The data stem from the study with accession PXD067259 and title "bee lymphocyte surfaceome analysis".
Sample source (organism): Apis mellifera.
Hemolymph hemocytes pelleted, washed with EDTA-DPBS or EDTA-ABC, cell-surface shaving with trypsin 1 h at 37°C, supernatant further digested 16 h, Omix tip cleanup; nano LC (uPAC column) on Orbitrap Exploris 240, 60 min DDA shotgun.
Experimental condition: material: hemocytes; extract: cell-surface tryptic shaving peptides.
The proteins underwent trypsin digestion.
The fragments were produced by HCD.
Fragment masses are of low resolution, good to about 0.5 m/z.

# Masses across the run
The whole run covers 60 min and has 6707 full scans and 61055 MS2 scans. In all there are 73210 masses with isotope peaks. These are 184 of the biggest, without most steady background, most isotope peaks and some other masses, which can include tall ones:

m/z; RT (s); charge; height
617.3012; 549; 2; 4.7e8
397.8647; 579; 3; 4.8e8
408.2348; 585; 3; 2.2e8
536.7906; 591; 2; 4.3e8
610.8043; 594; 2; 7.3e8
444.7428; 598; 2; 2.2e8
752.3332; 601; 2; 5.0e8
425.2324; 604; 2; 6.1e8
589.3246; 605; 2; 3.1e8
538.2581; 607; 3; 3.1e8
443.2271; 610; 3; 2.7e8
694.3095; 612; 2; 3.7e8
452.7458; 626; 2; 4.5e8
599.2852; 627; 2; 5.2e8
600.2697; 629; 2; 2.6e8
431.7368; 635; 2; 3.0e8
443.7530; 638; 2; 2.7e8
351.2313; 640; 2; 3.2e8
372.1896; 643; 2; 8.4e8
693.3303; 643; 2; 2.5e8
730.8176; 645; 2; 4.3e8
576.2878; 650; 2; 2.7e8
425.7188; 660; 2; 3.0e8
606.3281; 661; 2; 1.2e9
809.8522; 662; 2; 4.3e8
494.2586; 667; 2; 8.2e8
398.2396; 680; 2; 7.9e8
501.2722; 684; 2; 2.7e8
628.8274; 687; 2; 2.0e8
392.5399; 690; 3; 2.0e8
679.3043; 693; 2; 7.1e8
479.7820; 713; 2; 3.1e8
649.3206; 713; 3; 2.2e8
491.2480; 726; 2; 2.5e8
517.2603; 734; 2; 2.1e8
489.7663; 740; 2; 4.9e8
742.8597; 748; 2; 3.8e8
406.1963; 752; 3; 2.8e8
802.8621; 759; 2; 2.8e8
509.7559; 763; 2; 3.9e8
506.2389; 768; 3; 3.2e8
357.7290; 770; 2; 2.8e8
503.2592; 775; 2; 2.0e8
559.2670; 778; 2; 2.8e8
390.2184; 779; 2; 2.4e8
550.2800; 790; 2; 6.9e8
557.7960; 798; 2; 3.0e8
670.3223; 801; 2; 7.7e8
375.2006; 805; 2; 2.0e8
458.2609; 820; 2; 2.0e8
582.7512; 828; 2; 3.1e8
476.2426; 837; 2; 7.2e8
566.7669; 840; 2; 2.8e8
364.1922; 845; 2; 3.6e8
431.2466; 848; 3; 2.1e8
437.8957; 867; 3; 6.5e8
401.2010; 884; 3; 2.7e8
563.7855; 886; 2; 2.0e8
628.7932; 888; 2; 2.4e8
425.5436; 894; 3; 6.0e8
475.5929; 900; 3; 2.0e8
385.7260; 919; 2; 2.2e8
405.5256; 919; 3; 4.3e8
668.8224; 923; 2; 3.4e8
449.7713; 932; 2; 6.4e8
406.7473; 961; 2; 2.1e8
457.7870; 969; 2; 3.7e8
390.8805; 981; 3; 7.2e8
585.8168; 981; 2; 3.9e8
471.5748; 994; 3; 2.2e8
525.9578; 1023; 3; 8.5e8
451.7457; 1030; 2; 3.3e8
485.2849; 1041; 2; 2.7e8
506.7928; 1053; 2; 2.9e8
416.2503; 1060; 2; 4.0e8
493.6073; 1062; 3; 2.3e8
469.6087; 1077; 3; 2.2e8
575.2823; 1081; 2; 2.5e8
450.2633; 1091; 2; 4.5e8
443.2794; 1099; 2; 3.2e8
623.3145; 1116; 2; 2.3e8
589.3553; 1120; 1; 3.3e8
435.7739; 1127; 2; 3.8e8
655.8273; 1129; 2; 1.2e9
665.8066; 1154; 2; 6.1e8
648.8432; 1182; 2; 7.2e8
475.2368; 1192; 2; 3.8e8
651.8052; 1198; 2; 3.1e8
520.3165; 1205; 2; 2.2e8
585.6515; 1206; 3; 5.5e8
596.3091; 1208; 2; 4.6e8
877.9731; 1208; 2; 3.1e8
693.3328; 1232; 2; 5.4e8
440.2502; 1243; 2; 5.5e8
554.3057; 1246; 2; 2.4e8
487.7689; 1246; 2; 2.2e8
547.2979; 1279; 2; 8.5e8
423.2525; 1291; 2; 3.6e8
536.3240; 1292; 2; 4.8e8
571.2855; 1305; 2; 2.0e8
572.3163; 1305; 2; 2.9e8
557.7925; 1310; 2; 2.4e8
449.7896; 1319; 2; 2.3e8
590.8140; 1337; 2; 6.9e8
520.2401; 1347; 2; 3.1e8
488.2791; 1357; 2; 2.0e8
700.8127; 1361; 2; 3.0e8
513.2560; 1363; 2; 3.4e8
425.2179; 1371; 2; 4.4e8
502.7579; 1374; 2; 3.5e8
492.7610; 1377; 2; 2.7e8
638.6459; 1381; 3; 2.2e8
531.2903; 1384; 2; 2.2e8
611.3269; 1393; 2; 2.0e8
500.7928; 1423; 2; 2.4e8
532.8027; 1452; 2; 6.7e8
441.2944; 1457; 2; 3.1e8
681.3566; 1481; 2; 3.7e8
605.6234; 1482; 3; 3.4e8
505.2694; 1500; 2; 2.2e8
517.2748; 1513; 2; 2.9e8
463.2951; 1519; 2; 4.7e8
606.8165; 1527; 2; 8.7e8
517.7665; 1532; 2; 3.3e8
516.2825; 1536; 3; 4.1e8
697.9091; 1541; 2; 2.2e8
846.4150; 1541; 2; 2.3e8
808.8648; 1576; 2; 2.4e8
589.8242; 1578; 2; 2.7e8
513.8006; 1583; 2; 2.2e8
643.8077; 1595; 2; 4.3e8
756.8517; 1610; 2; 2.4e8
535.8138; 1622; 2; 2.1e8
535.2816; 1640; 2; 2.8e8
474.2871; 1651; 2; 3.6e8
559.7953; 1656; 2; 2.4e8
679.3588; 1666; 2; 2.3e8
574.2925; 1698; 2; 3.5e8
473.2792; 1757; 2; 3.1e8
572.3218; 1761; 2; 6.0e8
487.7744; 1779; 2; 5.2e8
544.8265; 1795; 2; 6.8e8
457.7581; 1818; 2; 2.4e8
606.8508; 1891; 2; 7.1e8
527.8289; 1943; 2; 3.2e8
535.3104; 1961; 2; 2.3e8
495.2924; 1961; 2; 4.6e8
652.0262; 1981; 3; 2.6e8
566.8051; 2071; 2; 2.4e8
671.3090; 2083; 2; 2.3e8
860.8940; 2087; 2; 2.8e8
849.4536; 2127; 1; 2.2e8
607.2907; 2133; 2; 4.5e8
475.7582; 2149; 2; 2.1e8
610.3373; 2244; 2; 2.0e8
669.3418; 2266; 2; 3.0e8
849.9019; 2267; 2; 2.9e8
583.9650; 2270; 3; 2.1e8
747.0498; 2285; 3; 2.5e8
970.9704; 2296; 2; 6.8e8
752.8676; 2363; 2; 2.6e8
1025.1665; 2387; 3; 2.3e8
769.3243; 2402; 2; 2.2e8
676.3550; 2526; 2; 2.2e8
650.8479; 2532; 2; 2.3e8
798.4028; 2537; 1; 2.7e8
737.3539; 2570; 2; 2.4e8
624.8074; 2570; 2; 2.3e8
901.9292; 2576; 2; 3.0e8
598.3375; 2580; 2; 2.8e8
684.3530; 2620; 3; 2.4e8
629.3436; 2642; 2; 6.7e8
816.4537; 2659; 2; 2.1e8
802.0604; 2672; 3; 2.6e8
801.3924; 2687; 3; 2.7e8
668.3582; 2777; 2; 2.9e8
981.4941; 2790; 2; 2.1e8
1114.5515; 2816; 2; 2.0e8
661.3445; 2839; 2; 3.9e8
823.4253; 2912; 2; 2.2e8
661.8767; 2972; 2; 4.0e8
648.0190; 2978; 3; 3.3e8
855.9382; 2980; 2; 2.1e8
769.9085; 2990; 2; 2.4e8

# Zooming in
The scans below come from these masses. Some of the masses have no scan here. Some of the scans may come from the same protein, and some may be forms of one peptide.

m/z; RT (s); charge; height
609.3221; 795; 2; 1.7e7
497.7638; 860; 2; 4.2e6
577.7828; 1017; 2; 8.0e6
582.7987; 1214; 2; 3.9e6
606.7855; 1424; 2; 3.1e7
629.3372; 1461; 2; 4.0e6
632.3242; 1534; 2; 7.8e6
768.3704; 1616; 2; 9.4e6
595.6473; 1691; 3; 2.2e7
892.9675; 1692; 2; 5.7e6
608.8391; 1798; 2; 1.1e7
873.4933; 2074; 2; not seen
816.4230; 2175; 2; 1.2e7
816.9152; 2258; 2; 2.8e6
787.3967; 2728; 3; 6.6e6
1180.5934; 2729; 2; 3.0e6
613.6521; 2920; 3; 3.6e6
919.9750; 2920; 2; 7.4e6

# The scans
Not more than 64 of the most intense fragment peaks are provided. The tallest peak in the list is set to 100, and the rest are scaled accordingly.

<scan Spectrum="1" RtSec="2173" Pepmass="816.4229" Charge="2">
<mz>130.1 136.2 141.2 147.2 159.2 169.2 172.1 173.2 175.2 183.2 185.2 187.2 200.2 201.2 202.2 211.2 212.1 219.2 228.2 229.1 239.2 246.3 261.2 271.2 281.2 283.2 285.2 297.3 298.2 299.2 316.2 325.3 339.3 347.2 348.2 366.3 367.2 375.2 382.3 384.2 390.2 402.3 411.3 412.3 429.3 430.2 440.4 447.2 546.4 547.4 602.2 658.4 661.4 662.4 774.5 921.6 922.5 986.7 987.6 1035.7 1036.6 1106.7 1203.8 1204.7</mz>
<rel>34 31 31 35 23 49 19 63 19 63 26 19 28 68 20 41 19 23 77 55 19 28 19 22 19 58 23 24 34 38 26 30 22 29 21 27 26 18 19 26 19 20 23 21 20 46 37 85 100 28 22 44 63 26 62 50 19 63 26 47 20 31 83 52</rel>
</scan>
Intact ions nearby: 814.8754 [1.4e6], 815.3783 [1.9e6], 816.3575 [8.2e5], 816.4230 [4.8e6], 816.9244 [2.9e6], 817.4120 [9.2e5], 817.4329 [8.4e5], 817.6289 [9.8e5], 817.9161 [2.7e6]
Ranking:
1. LNGGSPANFLDVGGSVK (near certain)
From: Succinate--CoA ligase [GDP-forming] subunit beta, mitochondrial (LOC725169, A0A7M7L8V2)
Fragment assignments:
  147.2 y1 +K
  246.3 y2 +V
  390.2 y4 +GS
  447.2 y5 +G
  546.4 y6 +V
  661.4 y7 +D
  774.5 y8 +L
  921.6 y9 +F
  1035.7 y10 +N
  1106.7 y11 +A
  1203.8 y12 +P
  228.2 b2 +LN
  285.2 b3 +G
  429.3 b5 +GS
  316.2 y3-NH3
  211.2 b2-NH3
  325.3 b4-NH3
  411.3 b5-H2O
  200.2 a2
  547.4 y6 isotope
  662.4 y7 isotope
  922.5 y9 isotope
  1036.6 y10 isotope
  1204.7 y12 isotope

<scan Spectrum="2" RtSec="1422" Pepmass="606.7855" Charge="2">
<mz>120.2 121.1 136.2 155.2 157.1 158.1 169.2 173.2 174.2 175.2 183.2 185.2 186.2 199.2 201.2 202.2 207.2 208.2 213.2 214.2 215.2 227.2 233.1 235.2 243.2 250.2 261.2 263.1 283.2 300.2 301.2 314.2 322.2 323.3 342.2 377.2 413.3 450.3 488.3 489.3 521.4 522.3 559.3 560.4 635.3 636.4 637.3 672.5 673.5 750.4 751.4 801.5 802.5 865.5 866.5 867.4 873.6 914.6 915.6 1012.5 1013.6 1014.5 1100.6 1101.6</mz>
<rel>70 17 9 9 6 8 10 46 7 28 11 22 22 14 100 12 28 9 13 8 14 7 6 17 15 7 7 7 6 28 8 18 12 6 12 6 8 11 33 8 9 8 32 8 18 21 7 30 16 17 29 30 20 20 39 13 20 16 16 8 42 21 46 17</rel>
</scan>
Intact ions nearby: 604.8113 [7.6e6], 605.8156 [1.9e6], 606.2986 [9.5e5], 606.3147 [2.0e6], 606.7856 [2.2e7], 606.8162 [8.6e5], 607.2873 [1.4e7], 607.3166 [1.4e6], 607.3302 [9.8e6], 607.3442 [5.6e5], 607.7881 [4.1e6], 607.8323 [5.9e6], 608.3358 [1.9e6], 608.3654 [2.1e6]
Ranking:
1. ISFDDNAQFR (near certain)
From: Succinate--CoA ligase [GDP-forming] subunit beta, mitochondrial (LOC725169, A0A7M7L8V2)
Fragment assignments:
  175.2 y1 +R
  322.2 y2 +F
  450.3 y3 +Q
  521.4 y4 +A
  635.3 y5 +N
  750.4 y6 +D
  865.5 y7 +D
  1012.5 y8 +F
  201.2 b2 +IS
  157.1 y1-H2O
  158.1 y1-NH3
  183.2 b2-H2O
  173.2 a2
  120.2 immonium F

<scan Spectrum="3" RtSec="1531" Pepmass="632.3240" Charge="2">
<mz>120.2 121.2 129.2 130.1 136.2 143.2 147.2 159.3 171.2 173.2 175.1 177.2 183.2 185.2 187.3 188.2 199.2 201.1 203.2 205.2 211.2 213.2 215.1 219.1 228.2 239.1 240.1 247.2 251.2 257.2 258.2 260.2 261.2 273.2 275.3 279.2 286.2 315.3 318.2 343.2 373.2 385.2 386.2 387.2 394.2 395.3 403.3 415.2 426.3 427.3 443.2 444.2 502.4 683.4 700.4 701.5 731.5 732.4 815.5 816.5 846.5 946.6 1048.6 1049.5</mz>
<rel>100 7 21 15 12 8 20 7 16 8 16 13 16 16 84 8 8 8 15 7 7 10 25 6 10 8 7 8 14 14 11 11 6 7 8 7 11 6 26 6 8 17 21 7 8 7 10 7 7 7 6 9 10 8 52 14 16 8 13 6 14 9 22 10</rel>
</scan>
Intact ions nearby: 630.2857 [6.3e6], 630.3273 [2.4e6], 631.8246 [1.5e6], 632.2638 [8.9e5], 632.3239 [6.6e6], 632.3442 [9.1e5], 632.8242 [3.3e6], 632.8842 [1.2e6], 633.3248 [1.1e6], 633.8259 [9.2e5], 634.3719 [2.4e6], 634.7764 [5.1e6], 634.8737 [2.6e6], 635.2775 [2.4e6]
Ranking:
1. LGFMDPTVQQK (near certain)
From: Succinate--CoA ligase [GDP-forming] subunit beta, mitochondrial (LOC725169, A0A7M7L8V2)
Fragment assignments:
  147.2 y1 +K
  275.3 y2 +Q
  403.3 y3 +Q
  502.4 y4 +V
  700.4 y6 +PT
  815.5 y7 +D
  946.6 y8 +M
  171.2 b2 +LG
  318.2 b3 +F
  129.2 y1-H2O
  257.2 y2-H2O
  385.2 y3-H2O
  386.2 y3-NH3
  683.4 y6-NH3
  143.2 a2
  120.2 immonium F
  387.2 y3-NH3 isotope
  701.5 y6 isotope
  816.5 y7 isotope

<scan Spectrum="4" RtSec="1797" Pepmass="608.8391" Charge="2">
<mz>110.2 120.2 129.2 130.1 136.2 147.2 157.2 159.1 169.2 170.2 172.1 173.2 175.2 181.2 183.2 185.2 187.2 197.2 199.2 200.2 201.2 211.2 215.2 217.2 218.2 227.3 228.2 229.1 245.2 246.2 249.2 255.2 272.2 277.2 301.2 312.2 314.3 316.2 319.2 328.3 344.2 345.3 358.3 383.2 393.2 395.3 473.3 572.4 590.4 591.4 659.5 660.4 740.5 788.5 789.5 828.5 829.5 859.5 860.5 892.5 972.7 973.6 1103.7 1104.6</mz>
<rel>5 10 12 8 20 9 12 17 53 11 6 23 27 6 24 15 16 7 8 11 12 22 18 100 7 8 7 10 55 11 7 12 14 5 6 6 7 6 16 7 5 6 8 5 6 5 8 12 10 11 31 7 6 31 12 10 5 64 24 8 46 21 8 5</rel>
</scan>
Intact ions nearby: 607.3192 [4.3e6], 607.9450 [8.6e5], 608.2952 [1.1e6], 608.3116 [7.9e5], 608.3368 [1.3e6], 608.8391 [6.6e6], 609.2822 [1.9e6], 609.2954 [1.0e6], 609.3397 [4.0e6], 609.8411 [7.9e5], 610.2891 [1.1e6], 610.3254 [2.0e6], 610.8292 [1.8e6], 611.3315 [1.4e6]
Ranking:
1. IMIAESVNIAR (near certain)
From: Succinate--CoA ligase [GDP-forming] subunit beta, mitochondrial (LOC725169, A0A7M7L8V2)
Fragment assignments:
  175.2 y1 +R
  246.2 y2 +A
  473.3 y4 +NI
  572.4 y5 +V
  659.5 y6 +S
  788.5 y7 +E
  859.5 y8 +A
  972.7 y9 +I
  1103.7 y10 +M
  245.2 b2 +IM
  358.3 b3 +I
  157.2 y1-H2O
  229.1 y2-NH3
  227.3 b2-H2O
  217.2 a2
  660.4 y6 isotope
  789.5 y7 isotope
  860.5 y8 isotope
  973.6 y9 isotope
  1104.6 y10 isotope

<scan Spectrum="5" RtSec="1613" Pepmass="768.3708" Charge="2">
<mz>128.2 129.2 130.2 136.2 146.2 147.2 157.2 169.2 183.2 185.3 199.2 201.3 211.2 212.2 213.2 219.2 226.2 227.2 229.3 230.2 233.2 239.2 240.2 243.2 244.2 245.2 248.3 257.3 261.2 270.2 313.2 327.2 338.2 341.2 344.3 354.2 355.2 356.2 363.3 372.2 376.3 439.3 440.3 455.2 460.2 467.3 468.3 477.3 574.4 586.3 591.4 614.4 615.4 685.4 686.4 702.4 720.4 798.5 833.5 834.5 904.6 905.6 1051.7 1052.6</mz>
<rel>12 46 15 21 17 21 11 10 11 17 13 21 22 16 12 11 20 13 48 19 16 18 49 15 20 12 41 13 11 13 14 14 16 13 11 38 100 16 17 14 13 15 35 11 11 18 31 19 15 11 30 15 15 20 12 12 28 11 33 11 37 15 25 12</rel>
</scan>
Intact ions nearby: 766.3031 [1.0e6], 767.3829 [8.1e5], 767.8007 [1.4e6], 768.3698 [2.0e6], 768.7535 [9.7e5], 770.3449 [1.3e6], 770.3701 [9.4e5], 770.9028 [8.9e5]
Ranking:
1. QQDLFALENNDTK (near certain)
From: Succinate--CoA ligase [GDP-forming] subunit beta, mitochondrial (LOC725169, A0A7M7L8V2)
Fragment assignments:
  147.2 y1 +K
  248.3 y2 +T
  363.3 y3 +D
  477.3 y4 +N
  591.4 y5 +N
  720.4 y6 +E
  833.5 y7 +L
  904.6 y8 +A
  1051.7 y9 +F
  257.3 b2 +QQ
  372.2 b3 +D
  129.2 y1-H2O
  574.4 y5-NH3
  702.4 y6-H2O
  239.2 b2-H2O
  240.2 b2-NH3
  354.2 b3-H2O
  355.2 b3-NH3
  467.3 b4-H2O
  468.3 b4-NH3
  614.4 b5-H2O
  615.4 b5-NH3
  685.4 b6-H2O
  798.5 b7-H2O
  229.3 a2
  344.3 a3
  356.2 b3-NH3 isotope
  834.5 y7 isotope
  905.6 y8 isotope
  1052.6 y9 isotope

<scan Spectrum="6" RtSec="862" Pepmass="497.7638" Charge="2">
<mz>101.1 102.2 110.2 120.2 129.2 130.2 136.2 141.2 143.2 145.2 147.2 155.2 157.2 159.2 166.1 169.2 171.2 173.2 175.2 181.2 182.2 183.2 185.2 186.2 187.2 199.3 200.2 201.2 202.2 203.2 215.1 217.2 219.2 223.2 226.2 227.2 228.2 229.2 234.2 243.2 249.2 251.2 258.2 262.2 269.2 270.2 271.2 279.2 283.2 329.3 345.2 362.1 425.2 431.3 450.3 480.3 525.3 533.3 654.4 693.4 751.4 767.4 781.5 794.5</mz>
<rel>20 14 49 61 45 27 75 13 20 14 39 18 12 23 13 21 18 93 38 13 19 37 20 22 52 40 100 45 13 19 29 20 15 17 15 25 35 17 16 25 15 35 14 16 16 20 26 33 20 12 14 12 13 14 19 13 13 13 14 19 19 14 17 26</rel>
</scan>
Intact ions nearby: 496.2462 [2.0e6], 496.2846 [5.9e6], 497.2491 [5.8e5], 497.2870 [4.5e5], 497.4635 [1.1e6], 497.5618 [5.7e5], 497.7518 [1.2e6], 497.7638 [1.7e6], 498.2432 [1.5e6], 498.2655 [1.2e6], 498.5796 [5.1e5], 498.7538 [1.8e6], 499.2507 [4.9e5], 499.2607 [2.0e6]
Ranking:
1. NLLEYQSK (near certain)
From: Succinate--CoA ligase [GDP-forming] subunit beta, mitochondrial (LOC725169, A0A7M7L8V2)
Fragment assignments:
  147.2 y1 +K
  234.2 y2 +S
  362.1 y3 +Q
  525.3 y4 +Y
  654.4 y5 +E
  767.4 y6 +L
  228.2 b2 +NL
  129.2 y1-H2O
  345.2 y3-NH3
  200.2 a2
  136.2 immonium Y

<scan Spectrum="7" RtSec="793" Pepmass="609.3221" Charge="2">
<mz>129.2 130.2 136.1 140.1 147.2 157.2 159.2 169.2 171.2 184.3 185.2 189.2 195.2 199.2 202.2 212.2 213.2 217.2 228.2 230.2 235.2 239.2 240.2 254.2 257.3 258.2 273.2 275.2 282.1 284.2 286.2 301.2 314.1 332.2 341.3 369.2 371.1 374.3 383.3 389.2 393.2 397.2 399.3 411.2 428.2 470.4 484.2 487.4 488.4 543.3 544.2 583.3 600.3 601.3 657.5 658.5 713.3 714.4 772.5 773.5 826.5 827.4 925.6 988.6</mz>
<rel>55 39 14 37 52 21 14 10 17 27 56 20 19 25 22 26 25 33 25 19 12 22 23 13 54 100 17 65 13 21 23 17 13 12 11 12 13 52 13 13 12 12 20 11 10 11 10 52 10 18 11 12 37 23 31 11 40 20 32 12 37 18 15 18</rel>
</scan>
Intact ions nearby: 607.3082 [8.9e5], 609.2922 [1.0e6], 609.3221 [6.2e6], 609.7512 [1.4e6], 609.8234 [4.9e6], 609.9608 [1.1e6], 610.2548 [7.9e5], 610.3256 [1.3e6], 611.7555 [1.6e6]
Ranking:
1. QTSEDGILVQK (near certain)
From: Succinate--CoA ligase [GDP-forming] subunit beta, mitochondrial (LOC725169, A0A7M7L8V2)
Fragment assignments:
  147.2 y1 +K
  275.2 y2 +Q
  374.3 y3 +V
  487.4 y4 +L
  657.5 y6 +GI
  772.5 y7 +D
  988.6 y9 +SE
  230.2 b2 +QT
  129.2 y1-H2O
  257.3 y2-H2O
  258.2 y2-NH3
  470.4 y4-NH3
  212.2 b2-H2O
  428.2 b4-H2O
  543.3 b5-H2O
  713.3 b7-H2O
  826.5 b8-H2O
  925.6 b9-H2O
  202.2 a2
  488.4 y4 isotope
  658.5 y6 isotope
  714.4 b7-H2O isotope
  773.5 y7 isotope

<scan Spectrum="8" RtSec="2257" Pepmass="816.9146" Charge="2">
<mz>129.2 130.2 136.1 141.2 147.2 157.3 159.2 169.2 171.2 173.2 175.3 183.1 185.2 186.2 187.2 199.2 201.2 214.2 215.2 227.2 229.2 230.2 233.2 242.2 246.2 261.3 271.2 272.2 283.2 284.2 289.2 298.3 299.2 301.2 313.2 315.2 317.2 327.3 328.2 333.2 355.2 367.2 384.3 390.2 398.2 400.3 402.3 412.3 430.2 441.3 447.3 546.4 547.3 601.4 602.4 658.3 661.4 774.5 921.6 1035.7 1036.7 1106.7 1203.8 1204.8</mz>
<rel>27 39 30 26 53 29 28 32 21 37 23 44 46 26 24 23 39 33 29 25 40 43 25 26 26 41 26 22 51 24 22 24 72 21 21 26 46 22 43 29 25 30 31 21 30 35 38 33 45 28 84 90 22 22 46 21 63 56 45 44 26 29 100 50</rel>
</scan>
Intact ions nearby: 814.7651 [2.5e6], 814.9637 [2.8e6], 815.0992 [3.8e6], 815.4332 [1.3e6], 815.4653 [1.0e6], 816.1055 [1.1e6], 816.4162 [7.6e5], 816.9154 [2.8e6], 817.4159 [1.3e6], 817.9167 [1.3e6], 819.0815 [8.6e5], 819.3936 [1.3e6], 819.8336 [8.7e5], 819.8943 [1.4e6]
Compared with scan 1, the neutral mass is about 0.98 Da heavier. The peaks in common include scan 1's y5, y6, y7, y8, y9, y10, y11 and y12.
Ranking:
1. LN(+0.98)GGSPANFLDVGGSVK (near certain)
From: Succinate--CoA ligase [GDP-forming] subunit beta, mitochondrial (LOC725169, A0A7M7L8V2)
Fragment assignments:
  147.2 y1 +K
  246.2 y2 +V
  333.2 y3 +S
  390.2 y4 +G
  447.3 y5 +G
  546.4 y6 +V
  661.4 y7 +D
  774.5 y8 +L
  921.6 y9 +F
  1035.7 y10 +N
  1106.7 y11 +A
  1203.8 y12 +P
  602.4 y12(2+)
  229.2 b2 +LN(+0.98)
  430.2 b5 +GGS
  129.2 y1-H2O
  412.3 b5-H2O
  201.2 a2
  315.2 a4
  402.3 a5
  547.3 y6 isotope
  1036.7 y10 isotope
  1204.8 y12 isotope

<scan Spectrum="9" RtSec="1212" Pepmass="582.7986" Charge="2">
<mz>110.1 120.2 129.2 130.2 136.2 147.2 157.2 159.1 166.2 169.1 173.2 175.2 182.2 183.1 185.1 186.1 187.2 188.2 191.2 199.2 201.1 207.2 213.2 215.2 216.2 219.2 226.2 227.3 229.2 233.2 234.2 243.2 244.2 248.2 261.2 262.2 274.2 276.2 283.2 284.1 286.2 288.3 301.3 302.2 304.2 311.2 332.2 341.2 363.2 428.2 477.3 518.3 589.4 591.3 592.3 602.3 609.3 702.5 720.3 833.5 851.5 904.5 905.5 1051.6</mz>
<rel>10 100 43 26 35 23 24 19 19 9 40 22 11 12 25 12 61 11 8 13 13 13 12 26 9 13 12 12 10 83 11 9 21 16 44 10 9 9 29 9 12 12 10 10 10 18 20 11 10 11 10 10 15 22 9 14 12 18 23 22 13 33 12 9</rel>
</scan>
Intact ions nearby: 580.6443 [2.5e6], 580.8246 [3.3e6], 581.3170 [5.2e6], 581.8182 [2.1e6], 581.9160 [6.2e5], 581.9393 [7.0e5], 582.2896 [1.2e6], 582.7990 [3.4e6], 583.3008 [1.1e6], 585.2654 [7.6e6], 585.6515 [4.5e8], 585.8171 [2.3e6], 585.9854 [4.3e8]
Compared with scan 5, the neutral mass is about 371.14 Da lighter. Recurring here: scan 5's y2, y3, y4, y5, y6, y7, y8 and y9.
Ranking:
1. LFALENNDTK (near certain)
From: Succinate--CoA ligase [GDP-forming] subunit beta, mitochondrial (LOC725169, A0A7M7L8V2)
Fragment assignments:
  147.2 y1 +K
  248.2 y2 +T
  363.2 y3 +D
  477.3 y4 +N
  591.3 y5 +N
  720.3 y6 +E
  833.5 y7 +L
  904.5 y8 +A
  1051.6 y9 +F
  261.2 b2 +LF
  332.2 b3 +A
  129.2 y1-H2O
  243.2 b2-H2O
  233.2 a2
  304.2 a3
  120.2 immonium F
  592.3 y5 isotope
  905.5 y8 isotope

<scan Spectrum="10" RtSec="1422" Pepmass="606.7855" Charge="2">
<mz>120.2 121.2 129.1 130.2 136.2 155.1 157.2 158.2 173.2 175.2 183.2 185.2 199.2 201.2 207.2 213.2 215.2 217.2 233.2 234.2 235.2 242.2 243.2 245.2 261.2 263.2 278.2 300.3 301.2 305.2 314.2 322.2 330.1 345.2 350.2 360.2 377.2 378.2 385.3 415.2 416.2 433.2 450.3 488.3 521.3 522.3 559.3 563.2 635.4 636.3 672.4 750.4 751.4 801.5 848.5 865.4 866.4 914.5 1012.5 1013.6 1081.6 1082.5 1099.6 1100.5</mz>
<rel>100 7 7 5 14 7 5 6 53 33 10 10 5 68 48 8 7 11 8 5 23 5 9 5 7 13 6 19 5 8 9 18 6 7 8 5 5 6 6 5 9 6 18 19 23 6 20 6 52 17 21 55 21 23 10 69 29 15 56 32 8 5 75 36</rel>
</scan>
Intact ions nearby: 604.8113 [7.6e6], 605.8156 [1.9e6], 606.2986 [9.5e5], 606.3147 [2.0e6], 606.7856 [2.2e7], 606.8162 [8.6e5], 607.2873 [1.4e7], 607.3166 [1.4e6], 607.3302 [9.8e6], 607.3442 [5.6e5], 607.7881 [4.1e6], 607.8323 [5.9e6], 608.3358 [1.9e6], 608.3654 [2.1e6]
Same precursor as scan 2 and at about the same time. The peaks in common include scan 2's y1, y2, y3, y4, y5, y6, y7 and y8.
Ranking:
1. ISFDDNAQFR (near certain)
From: Succinate--CoA ligase [GDP-forming] subunit beta, mitochondrial (LOC725169, A0A7M7L8V2)
Fragment assignments:
  175.2 y1 +R
  322.2 y2 +F
  450.3 y3 +Q
  521.3 y4 +A
  635.4 y5 +N
  750.4 y6 +D
  865.4 y7 +D
  1012.5 y8 +F
  1099.6 y9 +S
  201.2 b2 +IS
  157.2 y1-H2O
  158.2 y1-NH3
  305.2 y2-NH3
  848.5 y7-NH3
  1081.6 y9-H2O
  183.2 b2-H2O
  330.1 b3-H2O
  173.2 a2
  120.2 immonium F
  522.3 y4 isotope
  636.3 y5 isotope
  751.4 y6 isotope
  866.4 y7 isotope
  1013.6 y8 isotope
  1100.5 y9 isotope

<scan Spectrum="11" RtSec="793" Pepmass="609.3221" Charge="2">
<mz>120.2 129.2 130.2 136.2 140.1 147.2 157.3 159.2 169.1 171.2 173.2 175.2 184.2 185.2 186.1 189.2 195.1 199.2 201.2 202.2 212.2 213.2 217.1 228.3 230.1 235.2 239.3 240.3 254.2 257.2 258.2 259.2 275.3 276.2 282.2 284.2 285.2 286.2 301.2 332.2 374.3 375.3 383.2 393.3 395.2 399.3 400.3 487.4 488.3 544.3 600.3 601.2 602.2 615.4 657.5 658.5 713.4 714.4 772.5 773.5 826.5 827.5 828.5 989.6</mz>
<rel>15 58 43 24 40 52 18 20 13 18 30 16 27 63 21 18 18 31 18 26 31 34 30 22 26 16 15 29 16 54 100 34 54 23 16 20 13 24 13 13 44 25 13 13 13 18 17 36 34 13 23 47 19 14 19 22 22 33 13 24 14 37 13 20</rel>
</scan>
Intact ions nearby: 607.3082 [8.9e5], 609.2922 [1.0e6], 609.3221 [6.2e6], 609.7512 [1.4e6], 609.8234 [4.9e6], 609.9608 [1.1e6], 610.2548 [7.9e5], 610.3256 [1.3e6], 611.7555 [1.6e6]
Same precursor as scan 7 and at about the same time. The peaks in common include that scan's b2, y1, y2, y3, y4, y6 and y7.
Ranking:
1. QTSEDGILVQK (near certain)
From: Succinate--CoA ligase [GDP-forming] subunit beta, mitochondrial (LOC725169, A0A7M7L8V2)
Fragment assignments:
  147.2 y1 +K
  275.3 y2 +Q
  374.3 y3 +V
  487.4 y4 +L
  657.5 y6 +GI
  772.5 y7 +D
  230.1 b2 +QT
  129.2 y1-H2O
  257.2 y2-H2O
  258.2 y2-NH3
  212.2 b2-H2O
  213.2 b2-NH3
  544.3 b5-NH3
  713.4 b7-H2O
  714.4 b7-NH3
  826.5 b8-H2O
  202.2 a2

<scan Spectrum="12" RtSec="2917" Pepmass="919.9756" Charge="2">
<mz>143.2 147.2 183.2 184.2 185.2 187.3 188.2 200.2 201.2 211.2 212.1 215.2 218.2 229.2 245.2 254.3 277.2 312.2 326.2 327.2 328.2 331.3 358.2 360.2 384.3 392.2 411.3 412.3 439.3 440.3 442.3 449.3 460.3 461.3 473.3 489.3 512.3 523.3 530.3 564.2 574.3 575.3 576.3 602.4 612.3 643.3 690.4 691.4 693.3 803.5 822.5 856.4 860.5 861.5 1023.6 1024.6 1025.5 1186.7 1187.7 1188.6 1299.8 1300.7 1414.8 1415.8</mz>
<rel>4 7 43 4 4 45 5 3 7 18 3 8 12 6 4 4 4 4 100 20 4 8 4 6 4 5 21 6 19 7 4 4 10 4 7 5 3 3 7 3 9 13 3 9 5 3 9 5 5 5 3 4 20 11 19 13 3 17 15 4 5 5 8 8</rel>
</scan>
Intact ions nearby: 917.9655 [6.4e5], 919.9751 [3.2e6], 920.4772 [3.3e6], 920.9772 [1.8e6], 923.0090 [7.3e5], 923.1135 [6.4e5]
Ranking:
1. TIPLDIYYGIDDEIAK (near certain)
From: Succinate--CoA ligase [GDP-forming] subunit beta, mitochondrial (LOC725169, A0A7M7L8V2)
Fragment assignments:
  147.2 y1 +K
  218.2 y2 +A
  331.3 y3 +I
  460.3 y4 +E
  575.3 y5 +D
  690.4 y6 +D
  803.5 y7 +I
  860.5 y8 +G
  1023.6 y9 +Y
  1186.7 y10 +Y
  1299.8 y11 +I
  1414.8 y12 +D
  215.2 b2 +TI
  312.2 b3 +P
  200.2 y2-H2O
  201.2 y2-NH3
  442.3 y4-H2O
  523.3 b5-NH3
  187.3 a2
  461.3 y4 isotope
  576.3 y5 isotope
  691.4 y6 isotope
  861.5 y8 isotope
  1024.6 y9 isotope
  1187.7 y10 isotope
  1300.7 y11 isotope
  1415.8 y12 isotope

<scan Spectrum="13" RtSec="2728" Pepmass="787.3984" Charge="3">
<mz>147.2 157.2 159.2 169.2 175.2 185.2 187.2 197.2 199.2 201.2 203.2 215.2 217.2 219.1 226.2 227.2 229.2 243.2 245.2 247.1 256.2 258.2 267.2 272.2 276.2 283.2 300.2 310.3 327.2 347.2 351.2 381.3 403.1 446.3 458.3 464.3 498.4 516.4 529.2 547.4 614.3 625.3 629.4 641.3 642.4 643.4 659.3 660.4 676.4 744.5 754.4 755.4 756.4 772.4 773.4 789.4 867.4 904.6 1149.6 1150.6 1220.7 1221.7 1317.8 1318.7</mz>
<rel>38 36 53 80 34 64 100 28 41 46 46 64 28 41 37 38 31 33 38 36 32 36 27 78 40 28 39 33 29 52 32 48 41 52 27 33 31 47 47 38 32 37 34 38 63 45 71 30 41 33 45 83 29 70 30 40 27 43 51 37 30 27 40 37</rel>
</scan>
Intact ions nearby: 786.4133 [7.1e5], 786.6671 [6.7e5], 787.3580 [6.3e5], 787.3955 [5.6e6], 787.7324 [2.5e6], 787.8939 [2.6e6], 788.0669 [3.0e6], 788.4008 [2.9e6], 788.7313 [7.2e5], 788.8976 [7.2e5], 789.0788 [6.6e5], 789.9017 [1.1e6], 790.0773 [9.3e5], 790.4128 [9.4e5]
Ranking:
1. QYNGPVLIASPAGGMDIETVAEK (near certain)
From: Succinate--CoA ligase [GDP-forming] subunit beta, mitochondrial (LOC725169, A0A7M7L8V2)
Fragment assignments:
  147.2 y1 +K
  276.2 y2 +E
  347.2 y3 +A
  446.3 y4 +V
  547.4 y5 +T
  676.4 y6 +E
  789.4 y7 +I
  904.6 y8 +D
  1149.6 y11 +GGM
  1220.7 y12 +A
  1317.8 y13 +P
  772.4 b7
  641.3 b6-H2O
  754.4 b7-H2O
  867.4 b8-H2O
  659.3 b6 or y13(2+)
  773.4 b7 isotope
  1150.6 y11 isotope
  1221.7 y12 isotope
  1318.7 y13 isotope

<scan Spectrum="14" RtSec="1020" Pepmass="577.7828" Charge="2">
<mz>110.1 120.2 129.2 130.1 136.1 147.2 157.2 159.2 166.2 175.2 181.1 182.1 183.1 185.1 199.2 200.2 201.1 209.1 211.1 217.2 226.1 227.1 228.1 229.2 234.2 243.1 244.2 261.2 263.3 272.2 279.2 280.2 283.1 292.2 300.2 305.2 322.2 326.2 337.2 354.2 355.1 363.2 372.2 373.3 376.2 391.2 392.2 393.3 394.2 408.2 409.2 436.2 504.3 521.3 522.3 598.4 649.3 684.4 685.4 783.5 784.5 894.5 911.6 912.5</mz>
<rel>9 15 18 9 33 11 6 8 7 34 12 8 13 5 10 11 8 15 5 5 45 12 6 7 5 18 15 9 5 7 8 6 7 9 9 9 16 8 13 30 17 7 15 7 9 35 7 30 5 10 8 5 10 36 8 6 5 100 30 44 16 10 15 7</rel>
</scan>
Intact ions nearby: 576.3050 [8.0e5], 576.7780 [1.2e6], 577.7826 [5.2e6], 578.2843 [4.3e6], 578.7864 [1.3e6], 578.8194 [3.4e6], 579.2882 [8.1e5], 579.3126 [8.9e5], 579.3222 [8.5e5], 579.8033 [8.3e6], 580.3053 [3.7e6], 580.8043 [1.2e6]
Ranking:
1. ENQVYQAFR (near certain)
From: Succinate--CoA ligase [GDP-forming] subunit beta, mitochondrial (LOC725169, A0A7M7L8V2)
Fragment assignments:
  175.2 y1 +R
  322.2 y2 +F
  393.3 y3 +A
  521.3 y4 +Q
  261.2 y4(2+)
  684.4 y5 +Y
  783.5 y6 +V
  911.6 y7 +Q
  244.2 b2 +EN
  372.2 b3 +Q
  157.2 y1-H2O
  305.2 y2-NH3
  376.2 y3-NH3
  504.3 y4-NH3
  894.5 y7-NH3
  226.1 b2-H2O
  354.2 b3-H2O
  120.2 immonium F
  136.1 immonium Y
  394.2 y3 isotope
  522.3 y4 isotope
  685.4 y5 isotope
  784.5 y6 isotope
  912.5 y7 isotope

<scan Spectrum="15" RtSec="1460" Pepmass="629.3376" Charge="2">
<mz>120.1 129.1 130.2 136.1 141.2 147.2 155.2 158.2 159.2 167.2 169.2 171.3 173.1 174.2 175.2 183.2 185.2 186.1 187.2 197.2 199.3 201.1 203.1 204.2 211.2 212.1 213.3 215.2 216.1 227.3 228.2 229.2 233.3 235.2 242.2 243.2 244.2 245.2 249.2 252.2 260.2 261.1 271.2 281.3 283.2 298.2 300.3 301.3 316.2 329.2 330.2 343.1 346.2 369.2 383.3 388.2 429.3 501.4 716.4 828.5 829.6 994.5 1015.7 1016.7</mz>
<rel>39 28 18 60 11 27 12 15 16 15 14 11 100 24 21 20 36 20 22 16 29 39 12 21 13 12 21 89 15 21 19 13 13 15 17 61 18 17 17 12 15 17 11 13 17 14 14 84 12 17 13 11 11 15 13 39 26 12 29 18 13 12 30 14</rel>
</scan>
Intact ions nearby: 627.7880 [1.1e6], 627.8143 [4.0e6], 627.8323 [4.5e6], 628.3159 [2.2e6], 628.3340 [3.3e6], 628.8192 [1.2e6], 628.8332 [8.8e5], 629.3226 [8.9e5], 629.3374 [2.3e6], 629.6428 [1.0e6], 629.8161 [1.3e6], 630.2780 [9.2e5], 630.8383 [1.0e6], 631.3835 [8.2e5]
Ranking:
1. LEADITNLSPGK (near certain)
From: Succinate--CoA ligase [GDP-forming] subunit beta, mitochondrial (LOC725169, A0A7M7L8V2)
Fragment assignments:
  147.2 y1 +K
  204.2 y2 +G
  301.3 y3 +P
  388.2 y4 +S
  501.4 y5 +L
  716.4 y7 +TN
  829.6 y8 +I
  1015.7 y10 +AD
  243.2 b2 +LE
  429.3 b4 +AD
  129.1 y1-H2O
  187.2 y2-NH3
  283.2 y3-H2O
  215.2 a2
  1016.7 y10 isotope

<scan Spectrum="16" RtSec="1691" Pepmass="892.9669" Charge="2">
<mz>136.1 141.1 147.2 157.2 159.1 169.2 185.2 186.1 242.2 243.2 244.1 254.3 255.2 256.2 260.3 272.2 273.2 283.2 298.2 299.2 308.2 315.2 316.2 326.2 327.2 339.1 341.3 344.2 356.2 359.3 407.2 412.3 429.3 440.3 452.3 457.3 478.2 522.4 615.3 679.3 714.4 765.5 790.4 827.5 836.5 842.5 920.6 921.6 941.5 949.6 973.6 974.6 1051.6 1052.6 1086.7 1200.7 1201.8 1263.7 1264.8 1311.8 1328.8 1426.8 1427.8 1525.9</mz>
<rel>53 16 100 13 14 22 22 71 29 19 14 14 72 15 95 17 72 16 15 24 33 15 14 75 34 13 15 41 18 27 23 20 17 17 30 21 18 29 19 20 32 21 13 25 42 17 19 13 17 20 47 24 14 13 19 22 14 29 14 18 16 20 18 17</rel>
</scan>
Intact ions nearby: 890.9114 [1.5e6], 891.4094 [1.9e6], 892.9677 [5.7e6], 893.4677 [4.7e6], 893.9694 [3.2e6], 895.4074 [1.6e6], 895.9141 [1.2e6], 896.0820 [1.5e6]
Ranking:
1. ANSALQNLHANEYVIK (near certain)
From: Succinate--CoA ligase [GDP-forming] subunit beta, mitochondrial (LOC725169, A0A7M7L8V2)
Fragment assignments:
  147.2 y1 +K
  260.3 y2 +I
  359.3 y3 +V
  522.4 y4 +Y
  765.5 y6 +NE
  836.5 y7 +A
  973.6 y8 +H
  1086.7 y9 +L
  1200.7 y10 +N
  1328.8 y11 +Q
  186.1 b2 +AN
  273.2 b3 +S
  344.2 b4 +A
  457.3 b5 +L
  949.6 b9
  1263.7 b12 +ANE
  1426.8 b13 +Y
  1525.9 b14 +V
  242.2 y2-H2O
  341.3 y3-H2O
  169.2 b2-NH3
  255.2 b3-H2O
  326.2 b4-H2O
  440.3 b5-NH3
  429.3 a5
  136.1 immonium Y
  974.6 y8 isotope
  1201.8 y10 isotope
  1264.8 b12 isotope
  1427.8 b13 isotope

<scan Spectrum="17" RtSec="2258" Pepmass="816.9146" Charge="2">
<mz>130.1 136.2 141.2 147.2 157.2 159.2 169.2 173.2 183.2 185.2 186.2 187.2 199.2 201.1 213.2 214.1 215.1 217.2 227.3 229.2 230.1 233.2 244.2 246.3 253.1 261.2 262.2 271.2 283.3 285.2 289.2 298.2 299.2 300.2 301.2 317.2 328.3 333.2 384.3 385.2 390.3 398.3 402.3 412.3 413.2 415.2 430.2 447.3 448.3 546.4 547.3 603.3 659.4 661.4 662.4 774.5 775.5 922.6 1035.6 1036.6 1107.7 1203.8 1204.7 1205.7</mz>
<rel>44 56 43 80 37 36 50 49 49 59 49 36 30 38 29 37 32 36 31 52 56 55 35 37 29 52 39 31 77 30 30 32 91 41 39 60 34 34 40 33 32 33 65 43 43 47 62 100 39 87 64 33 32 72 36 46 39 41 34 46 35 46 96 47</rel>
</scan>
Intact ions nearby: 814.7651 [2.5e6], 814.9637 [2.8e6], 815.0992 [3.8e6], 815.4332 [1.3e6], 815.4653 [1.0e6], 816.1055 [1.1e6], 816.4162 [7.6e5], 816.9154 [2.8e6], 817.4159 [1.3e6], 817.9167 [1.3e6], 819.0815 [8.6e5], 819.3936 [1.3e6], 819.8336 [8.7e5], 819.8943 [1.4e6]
Same precursor as scan 8 and at about the same time. The peaks in common include that scan's y3, y4, y5, y6, y7, y8, y10 and y12.
Ranking:
1. LN(+0.98)GGSPANFLDVGGSVK (very likely)
From: Succinate--CoA ligase [GDP-forming] subunit beta, mitochondrial (LOC725169, A0A7M7L8V2)
Fragment assignments:
  147.2 y1 +K
  246.3 y2 +V
  333.2 y3 +S
  390.3 y4 +G
  447.3 y5 +G
  546.4 y6 +V
  661.4 y7 +D
  774.5 y8 +L
  1035.6 y10 +NF
  1203.8 y12 +PA
  229.2 b2 +LN(+0.98)
  430.2 b5 +GGS
  412.3 b5-H2O
  413.2 b5-NH3
  201.1 a2
  448.3 y5 isotope
  662.4 y7 isotope

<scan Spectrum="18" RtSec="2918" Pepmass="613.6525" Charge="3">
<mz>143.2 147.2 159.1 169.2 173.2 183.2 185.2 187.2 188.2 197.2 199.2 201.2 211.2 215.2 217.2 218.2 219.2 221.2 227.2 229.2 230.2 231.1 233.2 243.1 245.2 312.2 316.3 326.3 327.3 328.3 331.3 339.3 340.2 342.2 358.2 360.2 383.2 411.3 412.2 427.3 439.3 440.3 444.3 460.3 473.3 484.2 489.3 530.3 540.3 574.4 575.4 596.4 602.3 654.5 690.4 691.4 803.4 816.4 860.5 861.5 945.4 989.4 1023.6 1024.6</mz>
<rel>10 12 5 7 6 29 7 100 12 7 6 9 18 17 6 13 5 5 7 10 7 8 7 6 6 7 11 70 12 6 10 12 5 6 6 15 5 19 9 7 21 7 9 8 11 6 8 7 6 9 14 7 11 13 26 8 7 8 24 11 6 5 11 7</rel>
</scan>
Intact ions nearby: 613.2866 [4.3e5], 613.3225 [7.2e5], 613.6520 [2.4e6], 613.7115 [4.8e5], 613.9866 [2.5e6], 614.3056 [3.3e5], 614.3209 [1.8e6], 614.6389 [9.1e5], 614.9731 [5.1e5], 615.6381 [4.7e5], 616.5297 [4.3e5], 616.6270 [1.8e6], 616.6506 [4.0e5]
Same neutral mass as scan 12, at another charge and at about the same time. Recurring here: scan 12's y2, y3, y4, y5, y6, y7, y8 and y9.
Ranking:
1. TIPLDIYYGIDDEIAK (near certain)
From: Succinate--CoA ligase [GDP-forming] subunit beta, mitochondrial (LOC725169, A0A7M7L8V2)
Fragment assignments:
  147.2 y1 +K
  218.2 y2 +A
  331.3 y3 +I
  460.3 y4 +E
  575.4 y5 +D
  690.4 y6 +D
  803.4 y7 +I
  860.5 y8 +G
  1023.6 y9 +Y
  215.2 b2 +TI
  312.2 b3 +P
  540.3 b5 +LD
  816.4 b7 +IY
  201.2 y2-NH3
  197.2 b2-H2O
  187.2 a2
  691.4 y6 isotope
  861.5 y8 isotope
  1024.6 y9 isotope

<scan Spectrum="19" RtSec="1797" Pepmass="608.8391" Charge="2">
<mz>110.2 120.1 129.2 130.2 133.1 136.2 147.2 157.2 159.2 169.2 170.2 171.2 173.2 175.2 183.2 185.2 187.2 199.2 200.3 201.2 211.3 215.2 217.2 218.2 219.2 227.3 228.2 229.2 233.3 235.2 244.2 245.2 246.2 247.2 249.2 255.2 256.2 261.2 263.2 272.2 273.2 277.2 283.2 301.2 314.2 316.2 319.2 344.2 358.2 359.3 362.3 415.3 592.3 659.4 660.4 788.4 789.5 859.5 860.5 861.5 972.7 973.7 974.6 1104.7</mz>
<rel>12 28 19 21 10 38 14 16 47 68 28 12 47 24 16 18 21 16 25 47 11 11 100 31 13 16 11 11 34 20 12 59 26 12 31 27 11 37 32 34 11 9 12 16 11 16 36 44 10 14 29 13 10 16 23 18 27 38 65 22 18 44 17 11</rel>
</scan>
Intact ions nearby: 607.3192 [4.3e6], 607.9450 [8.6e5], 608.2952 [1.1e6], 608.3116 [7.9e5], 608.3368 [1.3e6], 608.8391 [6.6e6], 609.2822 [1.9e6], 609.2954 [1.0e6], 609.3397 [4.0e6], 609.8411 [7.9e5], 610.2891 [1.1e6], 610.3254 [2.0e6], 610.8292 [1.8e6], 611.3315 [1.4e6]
The same precursor as scan 4 and at about the same time. Recurring here: that scan's b2, b3, y1, y6, y7, y8 and y9.
Ranking:
1. IMIAESVNIAR (near certain)
From: Succinate--CoA ligase [GDP-forming] subunit beta, mitochondrial (LOC725169, A0A7M7L8V2)
Fragment assignments:
  175.2 y1 +R
  359.3 y3 +IA
  659.4 y6 +SVN
  788.4 y7 +E
  859.5 y8 +A
  972.7 y9 +I
  245.2 b2 +IM
  358.2 b3 +I
  157.2 y1-H2O
  229.2 y2-NH3
  227.3 b2-H2O
  217.2 a2

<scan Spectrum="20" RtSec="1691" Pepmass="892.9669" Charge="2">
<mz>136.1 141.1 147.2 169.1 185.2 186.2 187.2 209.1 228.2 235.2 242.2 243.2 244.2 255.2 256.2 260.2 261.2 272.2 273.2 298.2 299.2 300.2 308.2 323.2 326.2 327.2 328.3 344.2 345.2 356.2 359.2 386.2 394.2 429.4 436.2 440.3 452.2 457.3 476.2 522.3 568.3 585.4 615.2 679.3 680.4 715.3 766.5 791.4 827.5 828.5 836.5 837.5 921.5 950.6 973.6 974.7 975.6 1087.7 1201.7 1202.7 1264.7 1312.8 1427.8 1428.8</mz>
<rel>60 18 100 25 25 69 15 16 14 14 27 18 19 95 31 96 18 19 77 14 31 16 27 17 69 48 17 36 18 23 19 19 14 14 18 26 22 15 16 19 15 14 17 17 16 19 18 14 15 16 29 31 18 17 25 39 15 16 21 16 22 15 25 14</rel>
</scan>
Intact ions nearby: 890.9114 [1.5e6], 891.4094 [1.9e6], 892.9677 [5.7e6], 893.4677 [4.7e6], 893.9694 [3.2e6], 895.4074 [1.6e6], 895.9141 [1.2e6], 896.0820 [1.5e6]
The same precursor as scan 16 and at about the same time. Recurring here: that scan's b4, b5, y1, y2, y3, y4, y7 and y8.
Ranking:
1. ANSALQNLHANEYVIK (near certain)
From: Succinate--CoA ligase [GDP-forming] subunit beta, mitochondrial (LOC725169, A0A7M7L8V2)
Fragment assignments:
  147.2 y1 +K
  260.2 y2 +I
  359.2 y3 +V
  522.3 y4 +Y
  836.5 y7 +ANE
  973.6 y8 +H
  186.2 b2 +AN
  273.2 b3 +S
  344.2 b4 +A
  457.3 b5 +L
  585.4 b6 +Q
  242.2 y2-H2O
  169.1 b2-NH3
  255.2 b3-H2O
  326.2 b4-H2O
  440.3 b5-NH3
  568.3 b6-NH3
  429.4 a5
  921.5 a9
  136.1 immonium Y

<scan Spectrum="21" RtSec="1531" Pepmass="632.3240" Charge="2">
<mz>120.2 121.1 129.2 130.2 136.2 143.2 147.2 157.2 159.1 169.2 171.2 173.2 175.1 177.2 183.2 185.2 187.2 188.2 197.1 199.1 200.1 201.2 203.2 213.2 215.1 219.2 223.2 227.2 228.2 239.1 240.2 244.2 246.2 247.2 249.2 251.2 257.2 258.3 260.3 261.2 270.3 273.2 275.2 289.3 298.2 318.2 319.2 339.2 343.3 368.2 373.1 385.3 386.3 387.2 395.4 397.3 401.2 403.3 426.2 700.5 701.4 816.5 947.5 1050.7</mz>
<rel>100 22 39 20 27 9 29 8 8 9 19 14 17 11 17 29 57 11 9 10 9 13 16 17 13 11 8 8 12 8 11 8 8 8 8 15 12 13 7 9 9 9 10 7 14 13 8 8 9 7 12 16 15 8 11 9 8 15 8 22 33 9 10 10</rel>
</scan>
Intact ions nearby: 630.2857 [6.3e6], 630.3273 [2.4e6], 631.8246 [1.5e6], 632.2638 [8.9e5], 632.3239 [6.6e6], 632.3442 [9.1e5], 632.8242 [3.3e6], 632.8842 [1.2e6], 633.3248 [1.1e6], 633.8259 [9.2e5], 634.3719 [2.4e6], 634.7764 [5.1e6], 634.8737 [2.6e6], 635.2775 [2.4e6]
Same precursor as scan 3 and at about the same time. Recurring here: scan 3's b2, b3, y1, y2, y3 and y6.
Ranking:
1. LGFMDPTVQQK (near certain)
From: Succinate--CoA ligase [GDP-forming] subunit beta, mitochondrial (LOC725169, A0A7M7L8V2)
Fragment assignments:
  147.2 y1 +K
  275.2 y2 +Q
  403.3 y3 +Q
  700.5 y6 +PTV
  171.2 b2 +LG
  318.2 b3 +F
  129.2 y1-H2O
  257.2 y2-H2O
  258.3 y2-NH3
  385.3 y3-H2O
  143.2 a2
  120.2 immonium F

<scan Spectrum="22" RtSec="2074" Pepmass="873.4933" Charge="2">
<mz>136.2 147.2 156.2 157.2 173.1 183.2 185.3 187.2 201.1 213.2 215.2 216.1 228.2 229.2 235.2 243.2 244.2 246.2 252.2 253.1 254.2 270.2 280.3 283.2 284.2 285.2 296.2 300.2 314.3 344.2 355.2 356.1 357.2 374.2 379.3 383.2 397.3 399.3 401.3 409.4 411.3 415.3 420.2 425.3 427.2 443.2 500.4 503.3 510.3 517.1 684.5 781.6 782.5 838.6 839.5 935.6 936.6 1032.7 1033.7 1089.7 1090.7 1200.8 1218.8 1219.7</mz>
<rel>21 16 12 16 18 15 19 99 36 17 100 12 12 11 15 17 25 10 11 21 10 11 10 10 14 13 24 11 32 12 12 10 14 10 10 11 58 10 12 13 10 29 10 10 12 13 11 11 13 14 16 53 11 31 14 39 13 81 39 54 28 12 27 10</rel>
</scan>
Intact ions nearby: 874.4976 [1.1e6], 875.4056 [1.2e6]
Ranking:
1. TIVTIEGPPGPPGGVQVK (near certain)
From: Succinate--CoA ligase [GDP-forming] subunit beta, mitochondrial (LOC725169, A0A7M7L8V2)
Fragment assignments:
  147.2 y1 +K
  246.2 y2 +V
  374.2 y3 +Q
  684.5 y7
  781.6 y8 +P
  838.6 y9 +G
  935.6 y10 +P
  1032.7 y11 +P
  517.1 y11(2+)
  1089.7 y12 +G
  1218.8 y13 +E
  215.2 b2 +TI
  314.3 b3 +V
  415.3 b4 +T
  228.2 y2-H2O
  1200.8 y13-H2O
  296.2 b3-H2O
  397.3 b4-H2O
  187.2 a2
  500.4 a5
  782.5 y8 isotope
  839.5 y9 isotope
  936.6 y10 isotope
  1033.7 y11 isotope
  1090.7 y12 isotope
  1219.7 y13 isotope

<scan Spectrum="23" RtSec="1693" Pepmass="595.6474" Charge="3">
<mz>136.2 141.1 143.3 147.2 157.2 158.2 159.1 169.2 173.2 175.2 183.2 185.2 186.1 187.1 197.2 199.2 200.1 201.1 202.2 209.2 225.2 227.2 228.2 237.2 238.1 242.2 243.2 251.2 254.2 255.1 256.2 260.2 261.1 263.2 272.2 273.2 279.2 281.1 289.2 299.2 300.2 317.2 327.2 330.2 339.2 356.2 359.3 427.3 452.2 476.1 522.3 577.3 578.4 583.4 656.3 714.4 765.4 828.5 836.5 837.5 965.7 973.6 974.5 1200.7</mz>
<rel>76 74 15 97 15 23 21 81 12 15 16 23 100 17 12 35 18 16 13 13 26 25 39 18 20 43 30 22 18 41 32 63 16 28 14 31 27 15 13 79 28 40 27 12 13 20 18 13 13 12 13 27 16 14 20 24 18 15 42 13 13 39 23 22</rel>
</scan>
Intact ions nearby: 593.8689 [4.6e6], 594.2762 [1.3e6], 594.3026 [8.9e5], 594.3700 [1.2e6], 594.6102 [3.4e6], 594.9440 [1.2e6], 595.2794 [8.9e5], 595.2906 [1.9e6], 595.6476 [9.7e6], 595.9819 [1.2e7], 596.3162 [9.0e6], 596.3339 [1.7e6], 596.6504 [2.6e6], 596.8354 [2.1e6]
The same neutral mass as scan 16, in a different charge state and at about the same time. Recurring here: scan 16's y1, y2, y3, y4, y6, y7, y8 and y10.
Ranking:
1. ANSALQNLHANEYVIK (near certain)
From: Succinate--CoA ligase [GDP-forming] subunit beta, mitochondrial (LOC725169, A0A7M7L8V2)
Fragment assignments:
  147.2 y1 +K
  260.2 y2 +I
  359.3 y3 +V
  522.3 y4 +Y
  765.4 y6 +NE
  836.5 y7 +A
  973.6 y8 +H
  1200.7 y10 +NL
  186.1 b2 +AN
  273.2 b3 +S
  242.2 y2-H2O
  255.1 b3-H2O
  327.2 b4-NH3
  158.2 a2
  136.2 immonium Y
  837.5 y7 isotope
  974.5 y8 isotope

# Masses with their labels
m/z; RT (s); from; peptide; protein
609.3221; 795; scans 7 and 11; QTSEDGILVQK; Succinate--CoA ligase [GDP-forming] subunit beta, mitochondrial (A0A7M7L8V2)
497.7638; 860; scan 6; NLLEYQSK; Succinate--CoA ligase [GDP-forming] subunit beta, mitochondrial (A0A7M7L8V2)
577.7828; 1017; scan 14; ENQVYQAFR; Succinate--CoA ligase [GDP-forming] subunit beta, mitochondrial (A0A7M7L8V2)
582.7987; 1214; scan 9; LFALENNDTK; Succinate--CoA ligase [GDP-forming] subunit beta, mitochondrial (A0A7M7L8V2)
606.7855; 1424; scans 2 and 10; ISFDDNAQFR; Succinate--CoA ligase [GDP-forming] subunit beta, mitochondrial (A0A7M7L8V2)
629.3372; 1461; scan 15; LEADITNLSPGK; Succinate--CoA ligase [GDP-forming] subunit beta, mitochondrial (A0A7M7L8V2)
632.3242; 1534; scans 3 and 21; LGFMDPTVQQK; Succinate--CoA ligase [GDP-forming] subunit beta, mitochondrial (A0A7M7L8V2)
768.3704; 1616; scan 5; QQDLFALENNDTK; Succinate--CoA ligase [GDP-forming] subunit beta, mitochondrial (A0A7M7L8V2)
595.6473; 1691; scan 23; ANSALQNLHANEYVIK; Succinate--CoA ligase [GDP-forming] subunit beta, mitochondrial (A0A7M7L8V2)
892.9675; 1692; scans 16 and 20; ANSALQNLHANEYVIK; Succinate--CoA ligase [GDP-forming] subunit beta, mitochondrial (A0A7M7L8V2)
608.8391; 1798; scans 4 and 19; IMIAESVNIAR; Succinate--CoA ligase [GDP-forming] subunit beta, mitochondrial (A0A7M7L8V2)
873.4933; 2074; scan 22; TIVTIEGPPGPPGGVQVK; Succinate--CoA ligase [GDP-forming] subunit beta, mitochondrial (A0A7M7L8V2)
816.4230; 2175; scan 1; LNGGSPANFLDVGGSVK; Succinate--CoA ligase [GDP-forming] subunit beta, mitochondrial (A0A7M7L8V2)
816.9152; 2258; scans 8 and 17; LN(+0.98)GGSPANFLDVGGSVK; Succinate--CoA ligase [GDP-forming] subunit beta, mitochondrial (A0A7M7L8V2)
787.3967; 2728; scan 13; QYNGPVLIASPAGGMDIETVAEK; Succinate--CoA ligase [GDP-forming] subunit beta, mitochondrial (A0A7M7L8V2)
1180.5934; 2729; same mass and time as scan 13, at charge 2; QYNGPVLIASPAGGMDIETVAEK; Succinate--CoA ligase [GDP-forming] subunit beta, mitochondrial (A0A7M7L8V2)
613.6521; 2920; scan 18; TIPLDIYYGIDDEIAK; Succinate--CoA ligase [GDP-forming] subunit beta, mitochondrial (A0A7M7L8V2)
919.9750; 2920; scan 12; TIPLDIYYGIDDEIAK; Succinate--CoA ligase [GDP-forming] subunit beta, mitochondrial (A0A7M7L8V2)

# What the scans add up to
- Scans 1, 2, 3, 4, 5, 6, 7, 8, 9, 10, 11, 12, 13, 14, 15, 16, 17, 18, 19, 20, 21, 22 and 23: 14 peptides of Succinate--CoA ligase [GDP-forming] subunit beta, mitochondrial (LOC725169, A0A7M7L8V2). These scans cover residues 771-788, 1154-1165, 1248-1255, 1277-1292, 1338-1359, 1370-1392, 1399-1414, 1420-1430, 1470-1492 and 1532-1557 of its 1641 residues.